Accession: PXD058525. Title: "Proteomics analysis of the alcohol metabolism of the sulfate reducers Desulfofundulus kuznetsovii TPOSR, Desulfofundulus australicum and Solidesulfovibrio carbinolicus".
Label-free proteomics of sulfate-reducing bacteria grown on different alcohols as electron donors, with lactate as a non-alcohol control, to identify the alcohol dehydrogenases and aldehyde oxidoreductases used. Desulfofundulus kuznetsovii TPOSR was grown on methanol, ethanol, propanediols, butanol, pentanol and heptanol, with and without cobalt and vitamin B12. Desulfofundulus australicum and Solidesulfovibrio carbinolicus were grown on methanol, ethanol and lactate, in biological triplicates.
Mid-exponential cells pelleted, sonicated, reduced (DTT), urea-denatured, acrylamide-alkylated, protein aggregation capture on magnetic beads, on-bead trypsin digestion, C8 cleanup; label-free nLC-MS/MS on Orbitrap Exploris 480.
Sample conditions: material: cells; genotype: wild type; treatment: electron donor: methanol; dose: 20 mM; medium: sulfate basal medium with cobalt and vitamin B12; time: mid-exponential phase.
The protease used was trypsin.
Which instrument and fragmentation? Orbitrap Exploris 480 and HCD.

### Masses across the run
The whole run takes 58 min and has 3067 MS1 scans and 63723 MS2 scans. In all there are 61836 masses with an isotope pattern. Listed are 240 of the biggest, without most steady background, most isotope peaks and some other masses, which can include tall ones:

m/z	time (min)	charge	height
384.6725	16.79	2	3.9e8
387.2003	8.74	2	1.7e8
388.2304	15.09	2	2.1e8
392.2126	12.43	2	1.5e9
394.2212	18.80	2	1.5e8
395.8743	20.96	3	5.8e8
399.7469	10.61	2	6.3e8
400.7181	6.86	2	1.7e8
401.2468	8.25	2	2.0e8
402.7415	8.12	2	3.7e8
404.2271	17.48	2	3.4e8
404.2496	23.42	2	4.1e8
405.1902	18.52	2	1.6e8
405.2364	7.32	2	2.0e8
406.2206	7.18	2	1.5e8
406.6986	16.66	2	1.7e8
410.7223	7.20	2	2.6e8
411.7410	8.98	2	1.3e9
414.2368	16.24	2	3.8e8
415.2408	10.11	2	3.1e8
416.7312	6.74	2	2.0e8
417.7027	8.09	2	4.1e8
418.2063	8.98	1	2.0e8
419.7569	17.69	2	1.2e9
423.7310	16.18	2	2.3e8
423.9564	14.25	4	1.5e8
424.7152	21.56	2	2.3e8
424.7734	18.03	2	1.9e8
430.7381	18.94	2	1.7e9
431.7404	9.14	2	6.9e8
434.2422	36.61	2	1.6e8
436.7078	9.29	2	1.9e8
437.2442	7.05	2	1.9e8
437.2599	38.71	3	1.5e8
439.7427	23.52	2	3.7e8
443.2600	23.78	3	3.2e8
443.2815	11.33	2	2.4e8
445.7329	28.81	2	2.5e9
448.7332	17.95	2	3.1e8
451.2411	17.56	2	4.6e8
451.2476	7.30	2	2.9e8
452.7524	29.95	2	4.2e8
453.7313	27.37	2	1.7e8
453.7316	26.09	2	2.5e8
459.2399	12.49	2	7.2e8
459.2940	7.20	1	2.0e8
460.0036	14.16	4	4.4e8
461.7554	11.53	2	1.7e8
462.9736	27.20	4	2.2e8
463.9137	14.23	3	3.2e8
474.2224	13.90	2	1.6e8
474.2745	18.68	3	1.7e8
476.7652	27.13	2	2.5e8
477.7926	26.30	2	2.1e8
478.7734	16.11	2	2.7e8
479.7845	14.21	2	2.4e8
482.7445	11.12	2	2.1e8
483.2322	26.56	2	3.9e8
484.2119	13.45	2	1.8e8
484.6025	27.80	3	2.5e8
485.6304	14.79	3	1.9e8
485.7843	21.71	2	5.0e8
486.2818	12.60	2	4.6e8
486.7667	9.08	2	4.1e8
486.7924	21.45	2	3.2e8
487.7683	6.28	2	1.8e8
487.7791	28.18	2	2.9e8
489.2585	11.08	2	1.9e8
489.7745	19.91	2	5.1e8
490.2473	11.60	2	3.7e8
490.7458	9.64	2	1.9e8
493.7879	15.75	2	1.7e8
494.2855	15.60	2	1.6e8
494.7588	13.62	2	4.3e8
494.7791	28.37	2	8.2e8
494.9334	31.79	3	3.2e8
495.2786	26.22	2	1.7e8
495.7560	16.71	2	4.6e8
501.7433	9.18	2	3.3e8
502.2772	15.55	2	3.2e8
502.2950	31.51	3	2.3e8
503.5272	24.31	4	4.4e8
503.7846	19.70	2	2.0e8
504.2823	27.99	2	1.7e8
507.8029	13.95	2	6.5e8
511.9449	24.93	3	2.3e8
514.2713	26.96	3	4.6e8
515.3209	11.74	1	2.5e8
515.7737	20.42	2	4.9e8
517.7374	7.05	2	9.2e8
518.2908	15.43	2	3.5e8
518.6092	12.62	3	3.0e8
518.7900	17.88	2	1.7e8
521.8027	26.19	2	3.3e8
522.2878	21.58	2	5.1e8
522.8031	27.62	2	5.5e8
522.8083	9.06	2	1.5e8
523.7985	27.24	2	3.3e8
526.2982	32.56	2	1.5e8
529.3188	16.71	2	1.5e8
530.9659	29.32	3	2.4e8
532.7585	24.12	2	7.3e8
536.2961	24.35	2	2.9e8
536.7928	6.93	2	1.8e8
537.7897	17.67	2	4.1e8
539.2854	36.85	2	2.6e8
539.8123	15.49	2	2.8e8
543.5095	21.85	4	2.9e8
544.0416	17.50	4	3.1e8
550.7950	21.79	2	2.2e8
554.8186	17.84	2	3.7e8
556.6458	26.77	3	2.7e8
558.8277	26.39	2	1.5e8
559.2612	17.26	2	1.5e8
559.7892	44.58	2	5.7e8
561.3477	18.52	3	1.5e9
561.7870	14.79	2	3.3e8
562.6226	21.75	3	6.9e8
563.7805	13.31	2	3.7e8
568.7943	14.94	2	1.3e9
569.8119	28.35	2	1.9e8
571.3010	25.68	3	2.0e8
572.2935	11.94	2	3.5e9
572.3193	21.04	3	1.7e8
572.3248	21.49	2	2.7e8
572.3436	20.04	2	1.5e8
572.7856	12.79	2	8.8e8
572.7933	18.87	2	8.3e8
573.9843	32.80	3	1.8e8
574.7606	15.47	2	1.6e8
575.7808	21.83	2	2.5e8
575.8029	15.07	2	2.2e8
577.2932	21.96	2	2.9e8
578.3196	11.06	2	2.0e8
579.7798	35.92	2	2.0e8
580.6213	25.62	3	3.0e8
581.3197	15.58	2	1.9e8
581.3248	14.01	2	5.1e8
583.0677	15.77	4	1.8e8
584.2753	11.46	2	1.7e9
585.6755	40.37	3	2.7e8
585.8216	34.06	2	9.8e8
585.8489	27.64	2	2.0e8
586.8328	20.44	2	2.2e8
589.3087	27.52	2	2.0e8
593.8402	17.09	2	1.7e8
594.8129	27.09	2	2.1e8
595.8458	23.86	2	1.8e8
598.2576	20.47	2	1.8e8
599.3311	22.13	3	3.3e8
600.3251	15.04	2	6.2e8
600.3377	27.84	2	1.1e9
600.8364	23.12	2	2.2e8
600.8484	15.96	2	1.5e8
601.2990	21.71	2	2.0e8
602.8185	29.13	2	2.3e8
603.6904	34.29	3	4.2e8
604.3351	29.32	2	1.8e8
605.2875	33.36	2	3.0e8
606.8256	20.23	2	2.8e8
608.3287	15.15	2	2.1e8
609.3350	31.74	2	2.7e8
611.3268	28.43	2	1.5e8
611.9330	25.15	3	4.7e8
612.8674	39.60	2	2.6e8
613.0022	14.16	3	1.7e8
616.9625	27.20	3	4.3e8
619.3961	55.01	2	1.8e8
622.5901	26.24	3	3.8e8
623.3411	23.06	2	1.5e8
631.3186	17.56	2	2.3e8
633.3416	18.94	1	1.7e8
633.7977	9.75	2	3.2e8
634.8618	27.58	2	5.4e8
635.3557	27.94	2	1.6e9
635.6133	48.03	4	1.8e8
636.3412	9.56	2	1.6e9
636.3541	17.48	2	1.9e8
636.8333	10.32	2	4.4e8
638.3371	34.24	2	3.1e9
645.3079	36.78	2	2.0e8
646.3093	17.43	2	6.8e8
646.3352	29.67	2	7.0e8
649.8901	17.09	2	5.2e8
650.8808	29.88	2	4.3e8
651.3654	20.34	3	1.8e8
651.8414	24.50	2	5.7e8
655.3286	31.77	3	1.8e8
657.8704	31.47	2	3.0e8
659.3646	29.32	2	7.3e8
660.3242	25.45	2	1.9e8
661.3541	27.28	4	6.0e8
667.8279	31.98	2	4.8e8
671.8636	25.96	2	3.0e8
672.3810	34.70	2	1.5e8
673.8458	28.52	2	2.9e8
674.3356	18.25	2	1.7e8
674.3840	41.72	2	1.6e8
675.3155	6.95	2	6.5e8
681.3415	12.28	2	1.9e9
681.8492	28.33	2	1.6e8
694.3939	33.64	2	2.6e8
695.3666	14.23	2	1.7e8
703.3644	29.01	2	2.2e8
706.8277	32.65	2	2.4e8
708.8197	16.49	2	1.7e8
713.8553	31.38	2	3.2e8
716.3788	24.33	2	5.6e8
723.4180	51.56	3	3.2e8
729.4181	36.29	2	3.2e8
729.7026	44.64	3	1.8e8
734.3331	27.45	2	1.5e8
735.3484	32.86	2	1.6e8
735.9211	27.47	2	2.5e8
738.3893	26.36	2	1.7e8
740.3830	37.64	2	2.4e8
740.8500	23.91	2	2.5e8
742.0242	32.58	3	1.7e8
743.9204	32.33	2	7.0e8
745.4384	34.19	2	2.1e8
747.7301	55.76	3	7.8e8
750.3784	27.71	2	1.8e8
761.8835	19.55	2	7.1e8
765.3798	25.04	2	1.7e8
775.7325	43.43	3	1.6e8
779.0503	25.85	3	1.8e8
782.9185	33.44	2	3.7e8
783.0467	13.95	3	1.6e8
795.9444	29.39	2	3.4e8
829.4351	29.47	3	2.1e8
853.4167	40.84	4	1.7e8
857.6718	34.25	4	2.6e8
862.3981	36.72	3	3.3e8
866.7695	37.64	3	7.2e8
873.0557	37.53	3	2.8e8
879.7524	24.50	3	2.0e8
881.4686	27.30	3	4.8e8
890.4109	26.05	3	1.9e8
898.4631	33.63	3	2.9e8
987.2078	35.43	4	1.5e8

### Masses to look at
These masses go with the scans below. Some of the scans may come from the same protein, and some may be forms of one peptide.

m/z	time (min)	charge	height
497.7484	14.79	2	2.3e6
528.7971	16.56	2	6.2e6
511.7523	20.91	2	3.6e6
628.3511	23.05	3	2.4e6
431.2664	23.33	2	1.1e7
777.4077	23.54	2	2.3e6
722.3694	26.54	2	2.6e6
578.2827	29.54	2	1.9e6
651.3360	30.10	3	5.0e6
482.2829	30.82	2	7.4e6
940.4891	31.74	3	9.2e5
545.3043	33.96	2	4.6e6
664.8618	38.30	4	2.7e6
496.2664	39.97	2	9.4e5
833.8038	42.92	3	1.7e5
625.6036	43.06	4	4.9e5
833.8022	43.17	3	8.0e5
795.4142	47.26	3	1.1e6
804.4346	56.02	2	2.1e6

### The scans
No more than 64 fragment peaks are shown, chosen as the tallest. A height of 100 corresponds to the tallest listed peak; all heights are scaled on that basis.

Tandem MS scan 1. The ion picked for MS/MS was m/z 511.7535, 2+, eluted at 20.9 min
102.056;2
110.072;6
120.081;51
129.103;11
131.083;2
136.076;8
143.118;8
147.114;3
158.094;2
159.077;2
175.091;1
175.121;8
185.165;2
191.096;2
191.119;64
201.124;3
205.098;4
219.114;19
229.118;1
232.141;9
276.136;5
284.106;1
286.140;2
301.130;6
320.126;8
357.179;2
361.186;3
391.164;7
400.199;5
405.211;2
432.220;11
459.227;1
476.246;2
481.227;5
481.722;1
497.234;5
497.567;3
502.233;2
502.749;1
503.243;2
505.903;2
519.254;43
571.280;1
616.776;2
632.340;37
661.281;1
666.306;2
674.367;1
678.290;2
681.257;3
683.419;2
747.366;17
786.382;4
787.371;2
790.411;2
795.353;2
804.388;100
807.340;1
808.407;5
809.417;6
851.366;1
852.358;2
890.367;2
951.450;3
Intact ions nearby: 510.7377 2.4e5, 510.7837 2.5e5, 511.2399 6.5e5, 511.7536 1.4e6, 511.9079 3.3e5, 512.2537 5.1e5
Putative IDs:
1) AFGDLSAEGR (confident)
Source protein: histidine kinase (C3Y92_04825, A0A4P6HHK2, Solidesulfovibrio carbinolicus)
Explained peaks: 102.056 imm. E | 120.081 imm. F | 131.083 internal SA-CO | 158.094 y1-NH3 | 159.077 internal SA | 175.121 y1 | 191.119 a2 | 201.124 internal LS | 205.098 internal FG | 219.114 b2 | 229.118 internal DL | 232.141 y2 | 276.136 b3 | 286.140 internal GDL | 320.126 internal FGD | 361.186 y3 | 391.164 b4 | 432.220 y4 | 502.233 y5-NH3 | 502.749 prec-H2O 2+ | 503.243 prec-NH3 2+ | 519.254 y5 | 632.340 y6 | 747.366 y7 | 786.382 y8-H2O | 804.388 y8 | 951.450 y9

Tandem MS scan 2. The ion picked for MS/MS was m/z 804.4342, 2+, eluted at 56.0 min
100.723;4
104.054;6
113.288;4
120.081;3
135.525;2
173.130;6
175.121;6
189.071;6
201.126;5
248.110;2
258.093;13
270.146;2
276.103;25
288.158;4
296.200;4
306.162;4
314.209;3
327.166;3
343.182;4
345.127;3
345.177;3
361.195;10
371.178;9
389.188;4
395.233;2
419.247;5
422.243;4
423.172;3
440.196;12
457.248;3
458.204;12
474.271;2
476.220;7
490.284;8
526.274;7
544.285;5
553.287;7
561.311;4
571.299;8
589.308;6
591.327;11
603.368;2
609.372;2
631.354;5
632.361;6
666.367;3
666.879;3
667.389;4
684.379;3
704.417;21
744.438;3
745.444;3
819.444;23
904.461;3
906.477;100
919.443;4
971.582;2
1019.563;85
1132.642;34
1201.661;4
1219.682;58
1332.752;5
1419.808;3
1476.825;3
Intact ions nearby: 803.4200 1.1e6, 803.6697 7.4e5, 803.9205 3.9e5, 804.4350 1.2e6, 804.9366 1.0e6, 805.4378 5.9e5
Putative IDs:
1) MGSLSLLSDITALMR (confident)
Source protein: histidine kinase (C3Y92_04825, A0A4P6HHK2, Solidesulfovibrio carbinolicus)
Explained peaks: 104.054 imm. M | 173.130 internal SL-CO | 175.121 y1 | 189.071 b2 | 201.126 internal SL | 248.110 a3 | 258.093 b3-H2O | 270.146 internal SLS-H2O | 276.103 b3 | 288.158 internal SLS | 296.200 internal LSL-H2O | 306.162 y2 | 314.209 internal LSL | 345.177 internal GSLS | 361.195 a4 | 371.178 b4-H2O | 389.188 b4 | 419.247 y3 | 458.204 b5-H2O | 476.220 b5 | 490.284 y4 | 561.311 a6 | 571.299 b6-H2O | 589.308 b6 | 591.327 y5 | 666.879 y12 2+ | 684.379 b7-H2O | 704.417 y6 | 819.444 y7 | 904.461 b9 | 906.477 y8 | 1019.563 y9 | 1132.642 y10 | 1201.661 y11-H2O | 1219.682 y11 | 1332.752 y12 | 1419.808 y13 | 1476.825 y14

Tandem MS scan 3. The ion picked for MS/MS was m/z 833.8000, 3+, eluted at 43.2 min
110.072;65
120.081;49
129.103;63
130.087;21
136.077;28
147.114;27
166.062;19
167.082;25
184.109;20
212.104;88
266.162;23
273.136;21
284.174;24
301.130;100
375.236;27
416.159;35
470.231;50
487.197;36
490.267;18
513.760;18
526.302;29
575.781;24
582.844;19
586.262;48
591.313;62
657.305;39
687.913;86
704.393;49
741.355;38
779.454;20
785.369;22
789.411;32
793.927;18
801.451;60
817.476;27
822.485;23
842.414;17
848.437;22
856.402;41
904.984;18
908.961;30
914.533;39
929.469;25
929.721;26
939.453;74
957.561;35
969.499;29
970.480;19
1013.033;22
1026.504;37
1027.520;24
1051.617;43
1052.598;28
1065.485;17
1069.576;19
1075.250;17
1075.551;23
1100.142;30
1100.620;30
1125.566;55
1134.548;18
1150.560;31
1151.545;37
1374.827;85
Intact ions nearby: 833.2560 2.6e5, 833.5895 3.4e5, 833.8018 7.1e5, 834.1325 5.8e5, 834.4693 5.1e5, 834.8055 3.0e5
Putative IDs:
1) YHDAVAQAIGVPILHIGDAVAAAVK (confident)
Source protein: Aspartate/glutamate racemase (C3Y92_00705, A0A4P6HFW8, Solidesulfovibrio carbinolicus)
Explained peaks: 110.072 imm. H | 129.103 y1-H2O | 130.087 y1-NH3 | 136.077 imm. Y | 147.114 y1 | 273.136 a2 | 301.130 b2 | 416.159 b3 | 487.197 b4 | 513.760 b10 2+ | 526.302 y11 2+ | 582.844 y12 2+ | 586.262 b5 | 657.305 b6 | 687.913 y14 2+ | 785.369 b7 | 801.451 y9 | 822.485 y17 2+ | 856.402 b8 | 914.533 y10 | 957.561 y20 2+ | 969.499 b9 | 1026.504 b10 | 1051.617 y11 | 1100.142 y23 2+ | 1125.566 b11 | 1374.827 y14

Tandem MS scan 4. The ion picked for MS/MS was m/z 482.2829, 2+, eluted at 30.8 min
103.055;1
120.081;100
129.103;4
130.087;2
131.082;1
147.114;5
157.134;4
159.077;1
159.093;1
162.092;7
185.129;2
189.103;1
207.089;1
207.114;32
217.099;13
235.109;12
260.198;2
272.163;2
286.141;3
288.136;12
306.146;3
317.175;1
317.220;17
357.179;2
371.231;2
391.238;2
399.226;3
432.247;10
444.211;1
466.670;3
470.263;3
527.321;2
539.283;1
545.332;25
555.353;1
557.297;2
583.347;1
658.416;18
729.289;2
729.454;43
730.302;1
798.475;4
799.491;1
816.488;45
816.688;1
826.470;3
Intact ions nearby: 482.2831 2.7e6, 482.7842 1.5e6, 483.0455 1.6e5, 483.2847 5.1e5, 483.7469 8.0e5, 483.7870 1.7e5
Putative IDs:
1) FSAILDGLK (confident)
Source protein: Aspartate/glutamate racemase (C3Y92_00705, A0A4P6HFW8, Solidesulfovibrio carbinolicus)
Explained peaks: 120.081 imm. F | 129.103 y1-H2O | 130.087 y1-NH3 | 131.082 internal SA-CO | 147.114 y1 | 157.134 internal AI-CO | 159.077 internal SA | 185.129 internal AI | 207.114 a2 | 217.099 b2-H2O | 235.109 b2 | 260.198 y2 | 272.163 internal SAI | 286.141 internal LDG | 288.136 b3-H2O | 306.146 b3 | 317.220 y3 | 399.226 internal ILDG | 432.247 y4 | 527.321 y5-H2O | 545.332 y5 | 658.416 y6 | 729.454 y7 | 798.475 y8-H2O | 816.488 y8

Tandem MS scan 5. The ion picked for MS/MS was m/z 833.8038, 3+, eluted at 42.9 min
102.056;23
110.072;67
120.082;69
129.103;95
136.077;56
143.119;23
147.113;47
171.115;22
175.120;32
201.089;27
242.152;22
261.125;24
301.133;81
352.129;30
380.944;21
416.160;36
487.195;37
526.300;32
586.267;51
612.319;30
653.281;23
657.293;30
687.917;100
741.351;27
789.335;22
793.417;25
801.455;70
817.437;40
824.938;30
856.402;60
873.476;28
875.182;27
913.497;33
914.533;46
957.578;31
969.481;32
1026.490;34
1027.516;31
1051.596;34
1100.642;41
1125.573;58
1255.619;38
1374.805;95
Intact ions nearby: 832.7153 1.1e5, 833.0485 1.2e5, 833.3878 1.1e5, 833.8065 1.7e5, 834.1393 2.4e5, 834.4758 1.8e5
Same precursor as scan 3 and at about the same time. The peaks in common include scan 3's y1, y9, y10, y11, y11 2+, y14, y14 2+ and y20 2+.
Putative IDs:
1) YHDAVAQAIGVPILHIGDAVAAAVK (confident)
Source protein: Aspartate/glutamate racemase (C3Y92_00705, A0A4P6HFW8, Solidesulfovibrio carbinolicus)
Explained peaks: 110.072 imm. H | 129.103 y1-H2O | 136.077 imm. Y | 143.119 internal AV-CO | 147.113 y1 | 171.115 internal AV | 242.152 internal AVA | 301.133 b2 | 416.160 b3 | 487.195 b4 | 526.300 y11 2+ | 586.267 b5 | 657.293 b6 | 687.917 y14 2+ | 793.417 b15 2+ | 801.455 y9 | 856.402 b8 | 914.533 y10 | 957.578 y20 2+ | 969.481 b9 | 1026.490 b10 | 1051.596 y11 | 1125.573 b11 | 1374.805 y14

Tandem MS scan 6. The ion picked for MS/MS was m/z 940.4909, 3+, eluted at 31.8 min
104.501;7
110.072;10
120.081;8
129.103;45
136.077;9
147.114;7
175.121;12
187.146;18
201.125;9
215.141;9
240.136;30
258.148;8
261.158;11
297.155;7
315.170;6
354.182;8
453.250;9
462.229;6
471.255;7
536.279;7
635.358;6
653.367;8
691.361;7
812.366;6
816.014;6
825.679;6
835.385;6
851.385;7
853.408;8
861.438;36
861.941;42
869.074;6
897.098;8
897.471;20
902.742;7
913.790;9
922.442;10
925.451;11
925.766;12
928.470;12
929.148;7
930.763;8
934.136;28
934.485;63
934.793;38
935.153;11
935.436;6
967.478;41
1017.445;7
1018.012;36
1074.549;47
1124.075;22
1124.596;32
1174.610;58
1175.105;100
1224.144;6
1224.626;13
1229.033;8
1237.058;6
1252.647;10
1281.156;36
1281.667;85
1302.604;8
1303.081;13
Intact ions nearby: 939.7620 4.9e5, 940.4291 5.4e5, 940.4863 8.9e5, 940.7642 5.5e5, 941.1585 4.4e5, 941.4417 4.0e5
Putative IDs:
1) EKGGVTVLTPDQPDREYINAAIFER selected as M+1 (confident)
Source protein: Aspartate/glutamate racemase (C3Y92_00705, A0A4P6HFW8, Solidesulfovibrio carbinolicus)
Explained peaks: 120.081 imm. F | 136.077 imm. Y | 175.121 y1 | 187.146 internal LT-CO | 201.125 internal VT | 215.141 internal LT | 240.136 b2-H2O | 258.148 b2 | 297.155 b3-H2O | 315.170 b3 | 354.182 b4-H2O | 453.250 b5-H2O | 471.255 b5 | 635.358 y5 | 653.367 b7-H2O | 691.361 y11 2+ | 861.438 y14 2+ | 861.941 b16 2+ | 934.136 prec-H2O 3+ | 934.485 prec-NH3 3+ | 967.478 y16 2+ | 1018.012 y17 2+ | 1074.549 y18 2+ | 1124.075 y19 2+ | 1174.610 y20 2+ | 1175.105 y20 2+ M+1 | 1224.144 y21 2+ | 1252.647 y22 2+ | 1281.156 y23 2+ | 1281.667 y23 2+ M+1

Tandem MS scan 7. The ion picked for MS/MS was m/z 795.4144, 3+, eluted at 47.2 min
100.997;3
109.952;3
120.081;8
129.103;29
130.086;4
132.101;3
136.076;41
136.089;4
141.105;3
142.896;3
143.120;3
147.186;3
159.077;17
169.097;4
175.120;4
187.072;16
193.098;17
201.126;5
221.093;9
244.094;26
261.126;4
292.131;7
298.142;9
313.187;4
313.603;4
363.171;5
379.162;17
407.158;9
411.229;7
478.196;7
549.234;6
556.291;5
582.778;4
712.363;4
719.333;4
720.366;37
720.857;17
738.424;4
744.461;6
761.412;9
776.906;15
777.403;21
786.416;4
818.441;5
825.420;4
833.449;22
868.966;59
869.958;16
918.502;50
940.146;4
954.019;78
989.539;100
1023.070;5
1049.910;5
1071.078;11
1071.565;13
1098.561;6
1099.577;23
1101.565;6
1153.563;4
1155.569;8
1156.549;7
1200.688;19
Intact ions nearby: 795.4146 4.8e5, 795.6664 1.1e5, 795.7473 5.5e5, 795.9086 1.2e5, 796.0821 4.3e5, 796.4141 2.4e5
Putative IDs:
1) DAGYAAVALLGARPLMEEAFYR (confident)
Source protein: Aspartate/glutamate racemase (C3Y92_00705, A0A4P6HFW8, Solidesulfovibrio carbinolicus)
Explained peaks: 120.081 imm. F | 136.076 imm. Y | 159.077 a2 | 175.120 y1 | 187.072 b2 | 193.098 internal GY-CO | 221.093 internal GY | 244.094 b3 | 292.131 internal AGY | 313.187 internal AAVA | 363.171 internal AGYA | 379.162 a4 | 407.158 b4 | 478.196 b5 | 549.234 b6 | 556.291 y4 | 719.333 b8 | 720.366 y12 2+ | 776.906 y13 2+ | 777.403 y13 2+ M+1 | 833.449 y14 2+ | 868.966 y15 2+ | 918.502 y16 2+ | 954.019 y17 2+ | 989.539 y18 2+ | 1071.078 y19 2+ | 1099.577 y20 2+

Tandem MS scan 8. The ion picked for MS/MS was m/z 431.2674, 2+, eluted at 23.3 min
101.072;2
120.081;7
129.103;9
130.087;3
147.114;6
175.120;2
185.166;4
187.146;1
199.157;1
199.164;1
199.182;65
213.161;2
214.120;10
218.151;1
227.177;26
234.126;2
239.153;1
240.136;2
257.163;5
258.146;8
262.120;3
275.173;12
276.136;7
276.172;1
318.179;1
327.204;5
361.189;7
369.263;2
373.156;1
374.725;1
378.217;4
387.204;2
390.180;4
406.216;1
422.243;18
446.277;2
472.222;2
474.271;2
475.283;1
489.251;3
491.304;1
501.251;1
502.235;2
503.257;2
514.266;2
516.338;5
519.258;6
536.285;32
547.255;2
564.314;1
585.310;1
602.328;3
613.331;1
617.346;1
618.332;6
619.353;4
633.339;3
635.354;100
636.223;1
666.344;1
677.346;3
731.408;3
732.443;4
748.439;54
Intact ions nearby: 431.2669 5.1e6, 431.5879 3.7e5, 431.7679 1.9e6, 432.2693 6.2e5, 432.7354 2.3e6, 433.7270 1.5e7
Putative IDs:
1) ILVNFQK (fairly confident)
Source protein: histidine kinase (C3Y92_04825, A0A4P6HHK2, Solidesulfovibrio carbinolicus)
Explained peaks: 101.072 imm. Q | 120.081 imm. F | 129.103 y1-H2O | 130.087 y1-NH3 | 147.114 y1 | 185.166 internal LV-CO | 199.182 a2 | 213.161 internal LV | 214.120 internal VN | 227.177 b2 | 234.126 internal NF-CO | 257.163 y2-H2O | 258.146 y2-NH3 | 262.120 internal NF | 275.173 y2 | 276.136 internal FQ | 318.179 y5 2+ | 327.204 internal LVN | 361.189 internal VNF | 374.725 y6 2+ | 390.180 internal NFQ | 422.243 y3 | 474.271 internal LVNF | 489.251 internal VNFQ | 519.258 y4-NH3 | 536.285 y4 | 618.332 y5-NH3 | 635.354 y5 | 731.408 y6-NH3 | 748.439 y6

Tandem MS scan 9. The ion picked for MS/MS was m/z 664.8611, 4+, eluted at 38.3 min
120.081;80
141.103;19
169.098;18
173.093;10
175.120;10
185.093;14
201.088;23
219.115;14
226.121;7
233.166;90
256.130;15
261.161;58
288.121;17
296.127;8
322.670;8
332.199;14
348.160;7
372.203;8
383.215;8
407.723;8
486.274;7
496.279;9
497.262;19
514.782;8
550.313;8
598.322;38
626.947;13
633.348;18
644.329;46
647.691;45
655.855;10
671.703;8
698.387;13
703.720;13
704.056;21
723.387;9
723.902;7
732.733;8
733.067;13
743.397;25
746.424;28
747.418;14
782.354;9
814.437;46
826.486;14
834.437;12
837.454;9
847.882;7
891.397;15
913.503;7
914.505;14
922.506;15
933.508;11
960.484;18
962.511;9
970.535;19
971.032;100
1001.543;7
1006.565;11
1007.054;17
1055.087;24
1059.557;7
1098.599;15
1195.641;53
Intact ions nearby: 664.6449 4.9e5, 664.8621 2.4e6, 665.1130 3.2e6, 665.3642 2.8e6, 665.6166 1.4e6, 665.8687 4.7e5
Putative IDs:
1) LFAESPAPGILDHLPQGVAVFNAHR (confident)
Source protein: histidine kinase (C3Y92_04825, A0A4P6HHK2, Solidesulfovibrio carbinolicus)
Explained peaks: 120.081 imm. F | 141.103 internal PA-CO | 169.098 internal PA | 173.093 internal AE-CO | 175.120 y1 | 185.093 internal SP | 201.088 internal AE | 219.115 internal FA | 226.121 internal PQ | 233.166 a2 | 256.130 internal SPA | 261.161 b2 | 288.121 internal AES | 322.670 y5 2+ | 332.199 b3 | 348.160 internal FAE | 372.203 y6 2+ | 383.215 y3 | 407.723 y7 2+ | 496.279 internal PGILD | 497.262 y4 | 598.322 y11 2+ | 644.329 y5 | 647.691 y18 3+ | 703.720 y20 3+ | 704.056 y20 3+ M+1 | 723.387 y13 2+ | 732.733 y21 3+ | 733.067 y21 3+ M+1 | 743.397 y6 | 814.437 y7 | 837.454 y15 2+ | 913.503 y8 | 922.506 y17 2+ | 962.511 y18-NH3 2+ | 970.535 y9 | 971.032 y18 2+ | 1007.054 b20 2+ | 1055.087 y20 2+ | 1098.599 y10 | 1195.641 y11
Likely interfering peptide: RGELIEFDVVSNPEFLK, charge 3, m/z 664.69; its peaks: 698.387 b6 | 834.437 y7 | 933.508 y8 | 960.484 b8 | 1059.557 b9

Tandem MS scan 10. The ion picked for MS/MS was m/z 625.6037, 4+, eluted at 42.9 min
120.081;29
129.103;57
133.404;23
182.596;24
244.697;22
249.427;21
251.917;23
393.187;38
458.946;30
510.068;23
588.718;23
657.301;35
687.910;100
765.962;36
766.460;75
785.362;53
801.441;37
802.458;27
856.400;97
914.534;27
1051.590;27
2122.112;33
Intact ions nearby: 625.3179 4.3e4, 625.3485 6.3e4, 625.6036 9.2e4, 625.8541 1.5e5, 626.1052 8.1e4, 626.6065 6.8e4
Same neutral mass as scan 5, at another charge and at about the same time. The peaks in common include scan 5's b6, b8, y9, y10, y11 and y14 2+.
Putative IDs:
1) YHDAVAQAIGVPILHIGDAVAAAVK (fairly confident)
Source protein: Aspartate/glutamate racemase (C3Y92_00705, A0A4P6HFW8, Solidesulfovibrio carbinolicus)
Explained peaks: 129.103 y1-H2O | 393.187 b7 2+ | 458.946 y14 3+ | 657.301 b6 | 687.910 y14 2+ | 765.962 y16 2+ | 785.362 b7 | 801.441 y9 | 856.400 b8 | 914.534 y10 | 1051.590 y11

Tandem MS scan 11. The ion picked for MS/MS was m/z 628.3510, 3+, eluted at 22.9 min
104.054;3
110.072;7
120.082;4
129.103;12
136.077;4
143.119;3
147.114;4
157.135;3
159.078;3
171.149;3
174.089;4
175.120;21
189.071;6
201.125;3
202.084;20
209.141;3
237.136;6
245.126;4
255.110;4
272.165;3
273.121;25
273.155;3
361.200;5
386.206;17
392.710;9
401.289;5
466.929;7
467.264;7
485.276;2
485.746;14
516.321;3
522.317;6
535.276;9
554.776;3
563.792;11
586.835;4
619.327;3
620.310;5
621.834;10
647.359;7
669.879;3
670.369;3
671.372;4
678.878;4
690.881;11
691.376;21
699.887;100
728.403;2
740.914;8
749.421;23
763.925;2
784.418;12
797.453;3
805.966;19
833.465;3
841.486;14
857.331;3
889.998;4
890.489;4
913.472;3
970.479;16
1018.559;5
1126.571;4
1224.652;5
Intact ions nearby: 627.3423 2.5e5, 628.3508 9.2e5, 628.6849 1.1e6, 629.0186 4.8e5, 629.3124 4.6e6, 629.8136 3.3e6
Putative IDs:
1) NSALVPEEARPQIFRR (fairly confident)
Source protein: histidine kinase (C3Y92_04825, A0A4P6HHK2, Solidesulfovibrio carbinolicus)
Explained peaks: 120.082 imm. F | 159.078 internal SA | 174.089 a2 | 175.120 y1 | 202.084 b2 | 245.126 a3 | 255.110 b3-H2O | 273.121 b3 | 386.206 b4 | 467.264 b5-H2O | 485.276 b5 | 522.317 y8 2+ | 586.835 y9 2+ | 690.881 y11-H2O 2+ | 691.376 y11-NH3 2+ | 699.887 y11 2+ | 740.914 y12-NH3 2+ | 749.421 y12 2+ | 797.453 y13-NH3 2+ | 805.966 y13 2+ | 841.486 y14 2+
Likely interfering peptide: MGVGEHMDIIR, charge 2, m/z 629.31; its peaks: 189.071 b2 | 401.289 y3 | 516.321 y4 | 647.359 y5 | 784.418 y6 | 857.331 b8 | 970.479 y8 | 1126.571 y10

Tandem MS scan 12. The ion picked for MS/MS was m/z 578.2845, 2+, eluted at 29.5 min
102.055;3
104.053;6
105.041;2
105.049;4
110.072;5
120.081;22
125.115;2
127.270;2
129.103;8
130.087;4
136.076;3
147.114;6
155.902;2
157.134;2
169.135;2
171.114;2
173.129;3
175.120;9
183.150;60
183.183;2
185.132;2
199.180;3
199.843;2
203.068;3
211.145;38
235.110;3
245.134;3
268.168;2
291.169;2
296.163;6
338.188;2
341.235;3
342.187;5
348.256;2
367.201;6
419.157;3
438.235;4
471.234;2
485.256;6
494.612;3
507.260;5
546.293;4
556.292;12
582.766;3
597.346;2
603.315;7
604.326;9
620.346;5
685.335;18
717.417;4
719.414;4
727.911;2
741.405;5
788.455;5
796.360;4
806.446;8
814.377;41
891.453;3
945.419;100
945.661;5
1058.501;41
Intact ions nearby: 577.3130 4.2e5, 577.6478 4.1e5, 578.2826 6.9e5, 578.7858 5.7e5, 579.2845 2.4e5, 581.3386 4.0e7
Putative IDs:
1) PLMEEAFYR (confident)
Source protein: Aspartate/glutamate racemase (C3Y92_00705, A0A4P6HFW8, Solidesulfovibrio carbinolicus)
Explained peaks: 102.055 imm. E | 104.053 imm. M | 120.081 imm. F | 136.076 imm. Y | 175.120 y1 | 183.150 a2 | 211.145 b2 | 245.134 internal LM | 338.188 y2 | 342.187 b3 | 471.234 b4 | 485.256 y3 | 556.292 y4 | 685.335 y5 | 796.360 y6-H2O | 814.377 y6 | 945.419 y7 | 1058.501 y8

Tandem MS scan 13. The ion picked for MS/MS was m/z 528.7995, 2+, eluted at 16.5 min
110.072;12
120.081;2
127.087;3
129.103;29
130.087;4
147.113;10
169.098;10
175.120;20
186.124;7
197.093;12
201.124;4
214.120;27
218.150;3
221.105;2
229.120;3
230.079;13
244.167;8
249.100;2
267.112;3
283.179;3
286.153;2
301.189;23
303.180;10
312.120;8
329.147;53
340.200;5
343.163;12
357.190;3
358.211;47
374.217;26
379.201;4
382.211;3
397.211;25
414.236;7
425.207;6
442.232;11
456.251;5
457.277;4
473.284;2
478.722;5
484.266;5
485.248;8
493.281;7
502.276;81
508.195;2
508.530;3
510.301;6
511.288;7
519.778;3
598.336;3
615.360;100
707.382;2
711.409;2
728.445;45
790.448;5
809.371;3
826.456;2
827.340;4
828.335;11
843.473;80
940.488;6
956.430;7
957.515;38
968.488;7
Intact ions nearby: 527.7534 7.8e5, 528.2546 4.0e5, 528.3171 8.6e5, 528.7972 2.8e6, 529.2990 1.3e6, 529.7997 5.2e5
Putative IDs:
1) VNDLIQAQR (confident)
Source protein: histidine kinase (C3Y92_04825, A0A4P6HHK2, Solidesulfovibrio carbinolicus)
Explained peaks: 175.120 y1 | 186.124 a2 | 197.093 b2-NH3 | 201.124 internal DL-CO | 214.120 b2 | 229.120 internal DL | 230.079 internal ND | 286.153 y2-NH3 | 303.180 y2 | 312.120 b3-NH3 | 329.147 b3 | 343.163 internal NDL | 357.190 y3-NH3 | 374.217 y3 | 414.236 a4 | 425.207 b4-NH3 | 442.232 b4 | 456.251 internal NDLI | 484.266 y4-H2O | 485.248 y4-NH3 | 502.276 y4 | 598.336 y5-NH3 | 615.360 y5 | 728.445 y6 | 843.473 y7 | 940.488 y8-NH3 | 957.515 y8

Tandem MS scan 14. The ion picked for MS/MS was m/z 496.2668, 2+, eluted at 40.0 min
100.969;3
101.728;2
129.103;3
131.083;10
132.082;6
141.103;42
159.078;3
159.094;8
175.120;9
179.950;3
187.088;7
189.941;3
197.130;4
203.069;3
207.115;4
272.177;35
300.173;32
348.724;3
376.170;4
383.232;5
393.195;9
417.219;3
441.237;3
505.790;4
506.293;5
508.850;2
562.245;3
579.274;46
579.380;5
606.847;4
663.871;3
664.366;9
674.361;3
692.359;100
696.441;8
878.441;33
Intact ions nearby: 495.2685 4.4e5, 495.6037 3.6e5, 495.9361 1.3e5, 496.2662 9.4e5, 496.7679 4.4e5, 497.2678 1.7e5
Putative IDs:
1) IWIWSMR (confident)
Source protein: histidine kinase (C3Y92_04825, A0A4P6HHK2, Solidesulfovibrio carbinolicus)
Explained peaks: 159.094 imm. W | 175.120 y1 | 272.177 a2 | 300.173 b2 | 376.170 y3-NH3 | 393.195 y3 | 562.245 y4-NH3 | 579.274 y4 | 692.359 y5 | 878.441 y6

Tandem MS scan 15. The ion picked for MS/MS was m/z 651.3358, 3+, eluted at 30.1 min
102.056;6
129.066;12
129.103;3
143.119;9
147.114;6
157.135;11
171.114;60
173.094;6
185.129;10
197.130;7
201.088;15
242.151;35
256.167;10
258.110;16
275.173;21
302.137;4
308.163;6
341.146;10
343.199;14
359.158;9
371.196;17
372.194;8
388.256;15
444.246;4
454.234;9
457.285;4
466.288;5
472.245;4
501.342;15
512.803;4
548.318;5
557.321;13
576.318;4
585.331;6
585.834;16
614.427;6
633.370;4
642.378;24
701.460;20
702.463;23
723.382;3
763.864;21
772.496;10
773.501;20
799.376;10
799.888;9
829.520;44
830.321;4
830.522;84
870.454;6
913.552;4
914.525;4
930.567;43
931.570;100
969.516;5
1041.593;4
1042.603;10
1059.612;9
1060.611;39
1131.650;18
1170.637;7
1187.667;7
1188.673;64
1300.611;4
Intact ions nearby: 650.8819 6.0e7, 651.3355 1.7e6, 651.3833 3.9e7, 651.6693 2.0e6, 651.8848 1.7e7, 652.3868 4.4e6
Putative IDs:
1) ALAVAPESEDVFFASDRK (fairly confident)
Source protein: histidine kinase (C3Y92_04825, A0A4P6HHK2, Solidesulfovibrio carbinolicus)
Explained peaks: 102.056 imm. E | 129.103 y1-H2O | 147.114 y1 | 157.135 a2 | 185.129 b2 | 256.167 b3 | 576.318 y5 | 723.382 y6 | 763.864 y13 2+ | 799.376 y14 2+ | 870.454 y7 | 969.516 y8 | 1300.611 y11
Likely interfering peptide: IGAETGASILLGAK, charge 2, m/z 650.88; its peaks: 171.114 b2 | 242.151 b3 | 275.173 y3 | 371.196 b4 | 388.256 y4 | 472.245 b5 | 501.342 y5 | 614.427 y6 | 701.460 y7 | 772.496 y8 | 829.520 y9 | 930.567 y10 | 1059.612 y11 | 1187.667 y13

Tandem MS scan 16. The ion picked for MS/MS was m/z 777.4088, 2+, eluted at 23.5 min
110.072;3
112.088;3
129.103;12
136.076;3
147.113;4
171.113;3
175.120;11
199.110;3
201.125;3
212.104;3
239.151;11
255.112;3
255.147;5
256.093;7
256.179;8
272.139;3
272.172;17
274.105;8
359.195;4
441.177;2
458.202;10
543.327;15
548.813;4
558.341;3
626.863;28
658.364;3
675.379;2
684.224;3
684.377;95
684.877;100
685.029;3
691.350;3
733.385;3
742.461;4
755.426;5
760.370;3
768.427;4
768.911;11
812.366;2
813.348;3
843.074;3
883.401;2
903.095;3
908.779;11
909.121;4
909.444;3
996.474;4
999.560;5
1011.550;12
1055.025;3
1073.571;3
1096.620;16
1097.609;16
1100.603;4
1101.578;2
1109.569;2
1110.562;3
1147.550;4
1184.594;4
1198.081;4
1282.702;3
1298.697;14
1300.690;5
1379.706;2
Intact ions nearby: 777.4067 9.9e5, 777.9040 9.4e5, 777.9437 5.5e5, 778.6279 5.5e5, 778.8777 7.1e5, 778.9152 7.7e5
Putative IDs:
1) ADDRPGAEAILAGAAR (confident)
Source protein: Aspartate/glutamate racemase (C3Y92_00705, A0A4P6HFW8, Solidesulfovibrio carbinolicus)
Explained peaks: 112.088 imm. R-NH3 | 175.120 y1 | 274.105 a3 | 441.177 b4-NH3 | 458.202 b4 | 548.813 y12 2+ | 558.341 y6 | 626.863 y13 2+ | 675.379 y14-H2O 2+ | 684.377 y14 2+ | 684.877 y14 2+ M+1 | 733.385 y15-NH3 2+ | 742.461 y8 | 812.366 b8 | 883.401 b9 | 996.474 b10 | 999.560 y11 | 1096.620 y12 | 1109.569 b11 | 1379.706 b15
Likely interfering peptide: VRPTTVLEDATVPR, charge 2, m/z 777.44; its peaks: 256.179 b2 | 272.172 y2 | 543.327 y5 | 1011.550 b9 | 1100.603 y10 | 1282.702 b12 | 1298.697 y12

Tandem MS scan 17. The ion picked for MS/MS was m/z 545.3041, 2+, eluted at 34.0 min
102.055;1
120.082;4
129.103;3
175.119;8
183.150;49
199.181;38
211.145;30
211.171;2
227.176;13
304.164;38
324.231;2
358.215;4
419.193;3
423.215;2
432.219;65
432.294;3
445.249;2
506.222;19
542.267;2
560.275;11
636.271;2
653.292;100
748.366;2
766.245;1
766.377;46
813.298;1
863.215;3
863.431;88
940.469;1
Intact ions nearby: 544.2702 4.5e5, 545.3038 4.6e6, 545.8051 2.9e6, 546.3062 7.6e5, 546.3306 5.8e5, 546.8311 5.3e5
Putative IDs:
1) LLPLFSDER (confident)
Source protein: histidine kinase (C3Y92_04825, A0A4P6HHK2, Solidesulfovibrio carbinolicus)
Explained peaks: 102.055 imm. E | 120.082 imm. F | 175.119 y1 | 183.150 internal LP-CO | 199.181 a2 | 211.145 internal LP | 227.176 b2 | 304.164 y2 | 324.231 b3 | 358.215 internal PLF | 419.193 y3 | 423.215 y7-H2O 2+ | 432.219 y7 2+ | 445.249 internal PLFS | 506.222 y4 | 560.275 internal PLFSD | 636.271 y5-NH3 | 653.292 y5 | 748.366 y6-H2O | 766.377 y6 | 863.431 y7

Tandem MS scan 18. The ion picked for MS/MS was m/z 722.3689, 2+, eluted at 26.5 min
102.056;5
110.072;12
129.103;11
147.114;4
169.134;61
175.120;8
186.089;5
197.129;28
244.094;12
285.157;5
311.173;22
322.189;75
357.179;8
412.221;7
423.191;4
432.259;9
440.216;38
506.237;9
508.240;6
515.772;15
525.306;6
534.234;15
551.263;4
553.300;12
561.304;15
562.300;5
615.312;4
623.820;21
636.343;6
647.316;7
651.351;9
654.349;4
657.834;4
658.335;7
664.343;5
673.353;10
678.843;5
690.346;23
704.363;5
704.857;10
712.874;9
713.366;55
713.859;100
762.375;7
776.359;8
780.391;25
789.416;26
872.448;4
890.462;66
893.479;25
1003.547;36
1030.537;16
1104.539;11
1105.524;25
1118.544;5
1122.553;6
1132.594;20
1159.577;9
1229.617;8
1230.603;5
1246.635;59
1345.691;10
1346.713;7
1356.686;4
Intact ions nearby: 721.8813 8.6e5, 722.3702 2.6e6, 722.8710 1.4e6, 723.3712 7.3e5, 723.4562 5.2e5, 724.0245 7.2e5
Putative IDs:
1) QGVEHLETLDFR (confident)
Source protein: histidine kinase (C3Y92_04825, A0A4P6HHK2, Solidesulfovibrio carbinolicus)
Explained peaks: 102.056 imm. E | 110.072 imm. H | 175.120 y1 | 186.089 b2 | 285.157 b3 | 322.189 y2 | 515.772 y8 2+ | 534.234 b5-NH3 | 551.263 b5 | 647.316 b6-NH3 | 651.351 y5 | 658.335 y11 2+ | 664.343 b6 | 713.366 prec-H2O 2+ | 713.859 prec-NH3 2+ | 762.375 y6-H2O | 776.359 b7-NH3 | 780.391 y6 | 893.479 y7 | 1030.537 y8 | 1104.539 b10-H2O | 1105.524 b10-NH3 | 1122.553 b10 | 1159.577 y9

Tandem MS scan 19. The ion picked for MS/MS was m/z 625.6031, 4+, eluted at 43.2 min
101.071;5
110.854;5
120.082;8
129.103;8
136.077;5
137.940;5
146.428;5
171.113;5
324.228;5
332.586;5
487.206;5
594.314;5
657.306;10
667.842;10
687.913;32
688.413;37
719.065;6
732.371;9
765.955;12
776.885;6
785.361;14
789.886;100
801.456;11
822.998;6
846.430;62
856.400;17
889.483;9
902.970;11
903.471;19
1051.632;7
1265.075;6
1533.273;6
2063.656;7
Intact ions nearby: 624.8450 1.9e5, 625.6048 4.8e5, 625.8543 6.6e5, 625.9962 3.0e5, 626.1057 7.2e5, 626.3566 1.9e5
The same precursor as scan 10 and at about the same time. The peaks in common include scan 10's b6, b7, b8, y9, y14 2+ and y16 2+.
Putative IDs:
1) YHDAVAQAIGVPILHIGDAVAAAVK (fairly confident)
Source protein: Aspartate/glutamate racemase (C3Y92_00705, A0A4P6HFW8, Solidesulfovibrio carbinolicus)
Explained peaks: 101.071 imm. Q | 129.103 y1-H2O | 136.077 imm. Y | 324.228 internal PIL | 487.206 b4 | 657.306 b6 | 687.913 y14 2+ | 688.413 y14 2+ M+1 | 765.955 y16 2+ | 785.361 b7 | 801.456 y9 | 856.400 b8

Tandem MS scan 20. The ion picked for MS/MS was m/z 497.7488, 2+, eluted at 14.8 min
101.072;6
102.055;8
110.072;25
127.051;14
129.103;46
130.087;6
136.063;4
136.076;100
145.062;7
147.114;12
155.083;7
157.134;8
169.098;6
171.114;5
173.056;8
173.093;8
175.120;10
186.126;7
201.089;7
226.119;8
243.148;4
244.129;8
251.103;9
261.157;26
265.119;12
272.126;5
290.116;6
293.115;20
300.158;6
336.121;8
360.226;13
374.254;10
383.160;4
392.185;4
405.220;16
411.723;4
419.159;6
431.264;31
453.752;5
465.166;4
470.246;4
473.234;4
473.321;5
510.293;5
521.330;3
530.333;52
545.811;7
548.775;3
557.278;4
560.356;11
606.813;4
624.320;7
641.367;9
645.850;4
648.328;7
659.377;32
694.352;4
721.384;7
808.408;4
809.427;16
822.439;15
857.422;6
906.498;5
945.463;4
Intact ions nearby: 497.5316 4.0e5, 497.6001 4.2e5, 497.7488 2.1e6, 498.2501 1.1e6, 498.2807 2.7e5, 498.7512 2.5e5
Putative IDs:
1) GDYEVAVNK (confident)
Source protein: histidine kinase (C3Y92_04825, A0A4P6HHK2, Solidesulfovibrio carbinolicus)
Explained peaks: 102.055 imm. E | 129.103 y1-H2O | 130.087 y1-NH3 | 136.076 imm. Y | 145.062 a2 | 147.114 y1 | 171.114 internal VA | 173.056 b2 | 243.148 y2-H2O | 244.129 y2-NH3 | 261.157 y2 | 265.119 internal YE-CO | 293.115 internal YE | 300.158 internal EVA | 336.121 b3 | 360.226 y3 | 392.185 internal YEV | 411.723 y7 2+ | 431.264 y4 | 465.166 b4 | 530.333 y5 | 641.367 y6-H2O | 659.377 y6 | 822.439 y7

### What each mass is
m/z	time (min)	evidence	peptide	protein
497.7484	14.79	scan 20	GDYEVAVNK	histidine kinase (A0A4P6HHK2)
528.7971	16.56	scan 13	VNDLIQAQR	histidine kinase (A0A4P6HHK2)
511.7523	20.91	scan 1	AFGDLSAEGR	histidine kinase (A0A4P6HHK2)
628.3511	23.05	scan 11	NSALVPEEARPQIFRR	histidine kinase (A0A4P6HHK2)
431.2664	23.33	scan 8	ILVNFQK	histidine kinase (A0A4P6HHK2)
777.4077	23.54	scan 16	ADDRPGAEAILAGAAR	Aspartate/glutamate racemase (A0A4P6HFW8)
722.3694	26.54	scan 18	QGVEHLETLDFR	histidine kinase (A0A4P6HHK2)
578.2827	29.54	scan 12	PLMEEAFYR	Aspartate/glutamate racemase (A0A4P6HFW8)
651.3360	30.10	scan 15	ALAVAPESEDVFFASDRK	histidine kinase (A0A4P6HHK2)
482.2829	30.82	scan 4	FSAILDGLK	Aspartate/glutamate racemase (A0A4P6HFW8)
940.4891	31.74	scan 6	EKGGVTVLTPDQPDREYINAAIFER selected as M+1	Aspartate/glutamate racemase (A0A4P6HFW8)
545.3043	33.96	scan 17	LLPLFSDER	histidine kinase (A0A4P6HHK2)
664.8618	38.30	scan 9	LFAESPAPGILDHLPQGVAVFNAHR	histidine kinase (A0A4P6HHK2)
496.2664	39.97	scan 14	IWIWSMR	histidine kinase (A0A4P6HHK2)
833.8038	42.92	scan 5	YHDAVAQAIGVPILHIGDAVAAAVK	Aspartate/glutamate racemase (A0A4P6HFW8)
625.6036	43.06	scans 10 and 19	YHDAVAQAIGVPILHIGDAVAAAVK	Aspartate/glutamate racemase (A0A4P6HFW8)
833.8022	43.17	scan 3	YHDAVAQAIGVPILHIGDAVAAAVK	Aspartate/glutamate racemase (A0A4P6HFW8)
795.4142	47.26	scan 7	DAGYAAVALLGARPLMEEAFYR	Aspartate/glutamate racemase (A0A4P6HFW8)
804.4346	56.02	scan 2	MGSLSLLSDITALMR	histidine kinase (A0A4P6HHK2)

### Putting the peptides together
- Scans 1, 2, 8, 9, 11, 13, 14, 15, 17, 18 and 20: 11 peptides of histidine kinase (C3Y92_04825, A0A4P6HHK2, Solidesulfovibrio carbinolicus). These scans cover residues 5-13, 25-49, 57-66, 126-144, 211-219, 227-250, 259-276, 281-287 and 316-331 of its 379 residues.
- Scans 3, 4, 5, 6, 7, 10, 12, 16 and 19: 6 peptides of Aspartate/glutamate racemase (C3Y92_00705, A0A4P6HFW8, Solidesulfovibrio carbinolicus). These scans cover residues 54-69, 89-135, 140-164 and 178-186 of its 229 residues.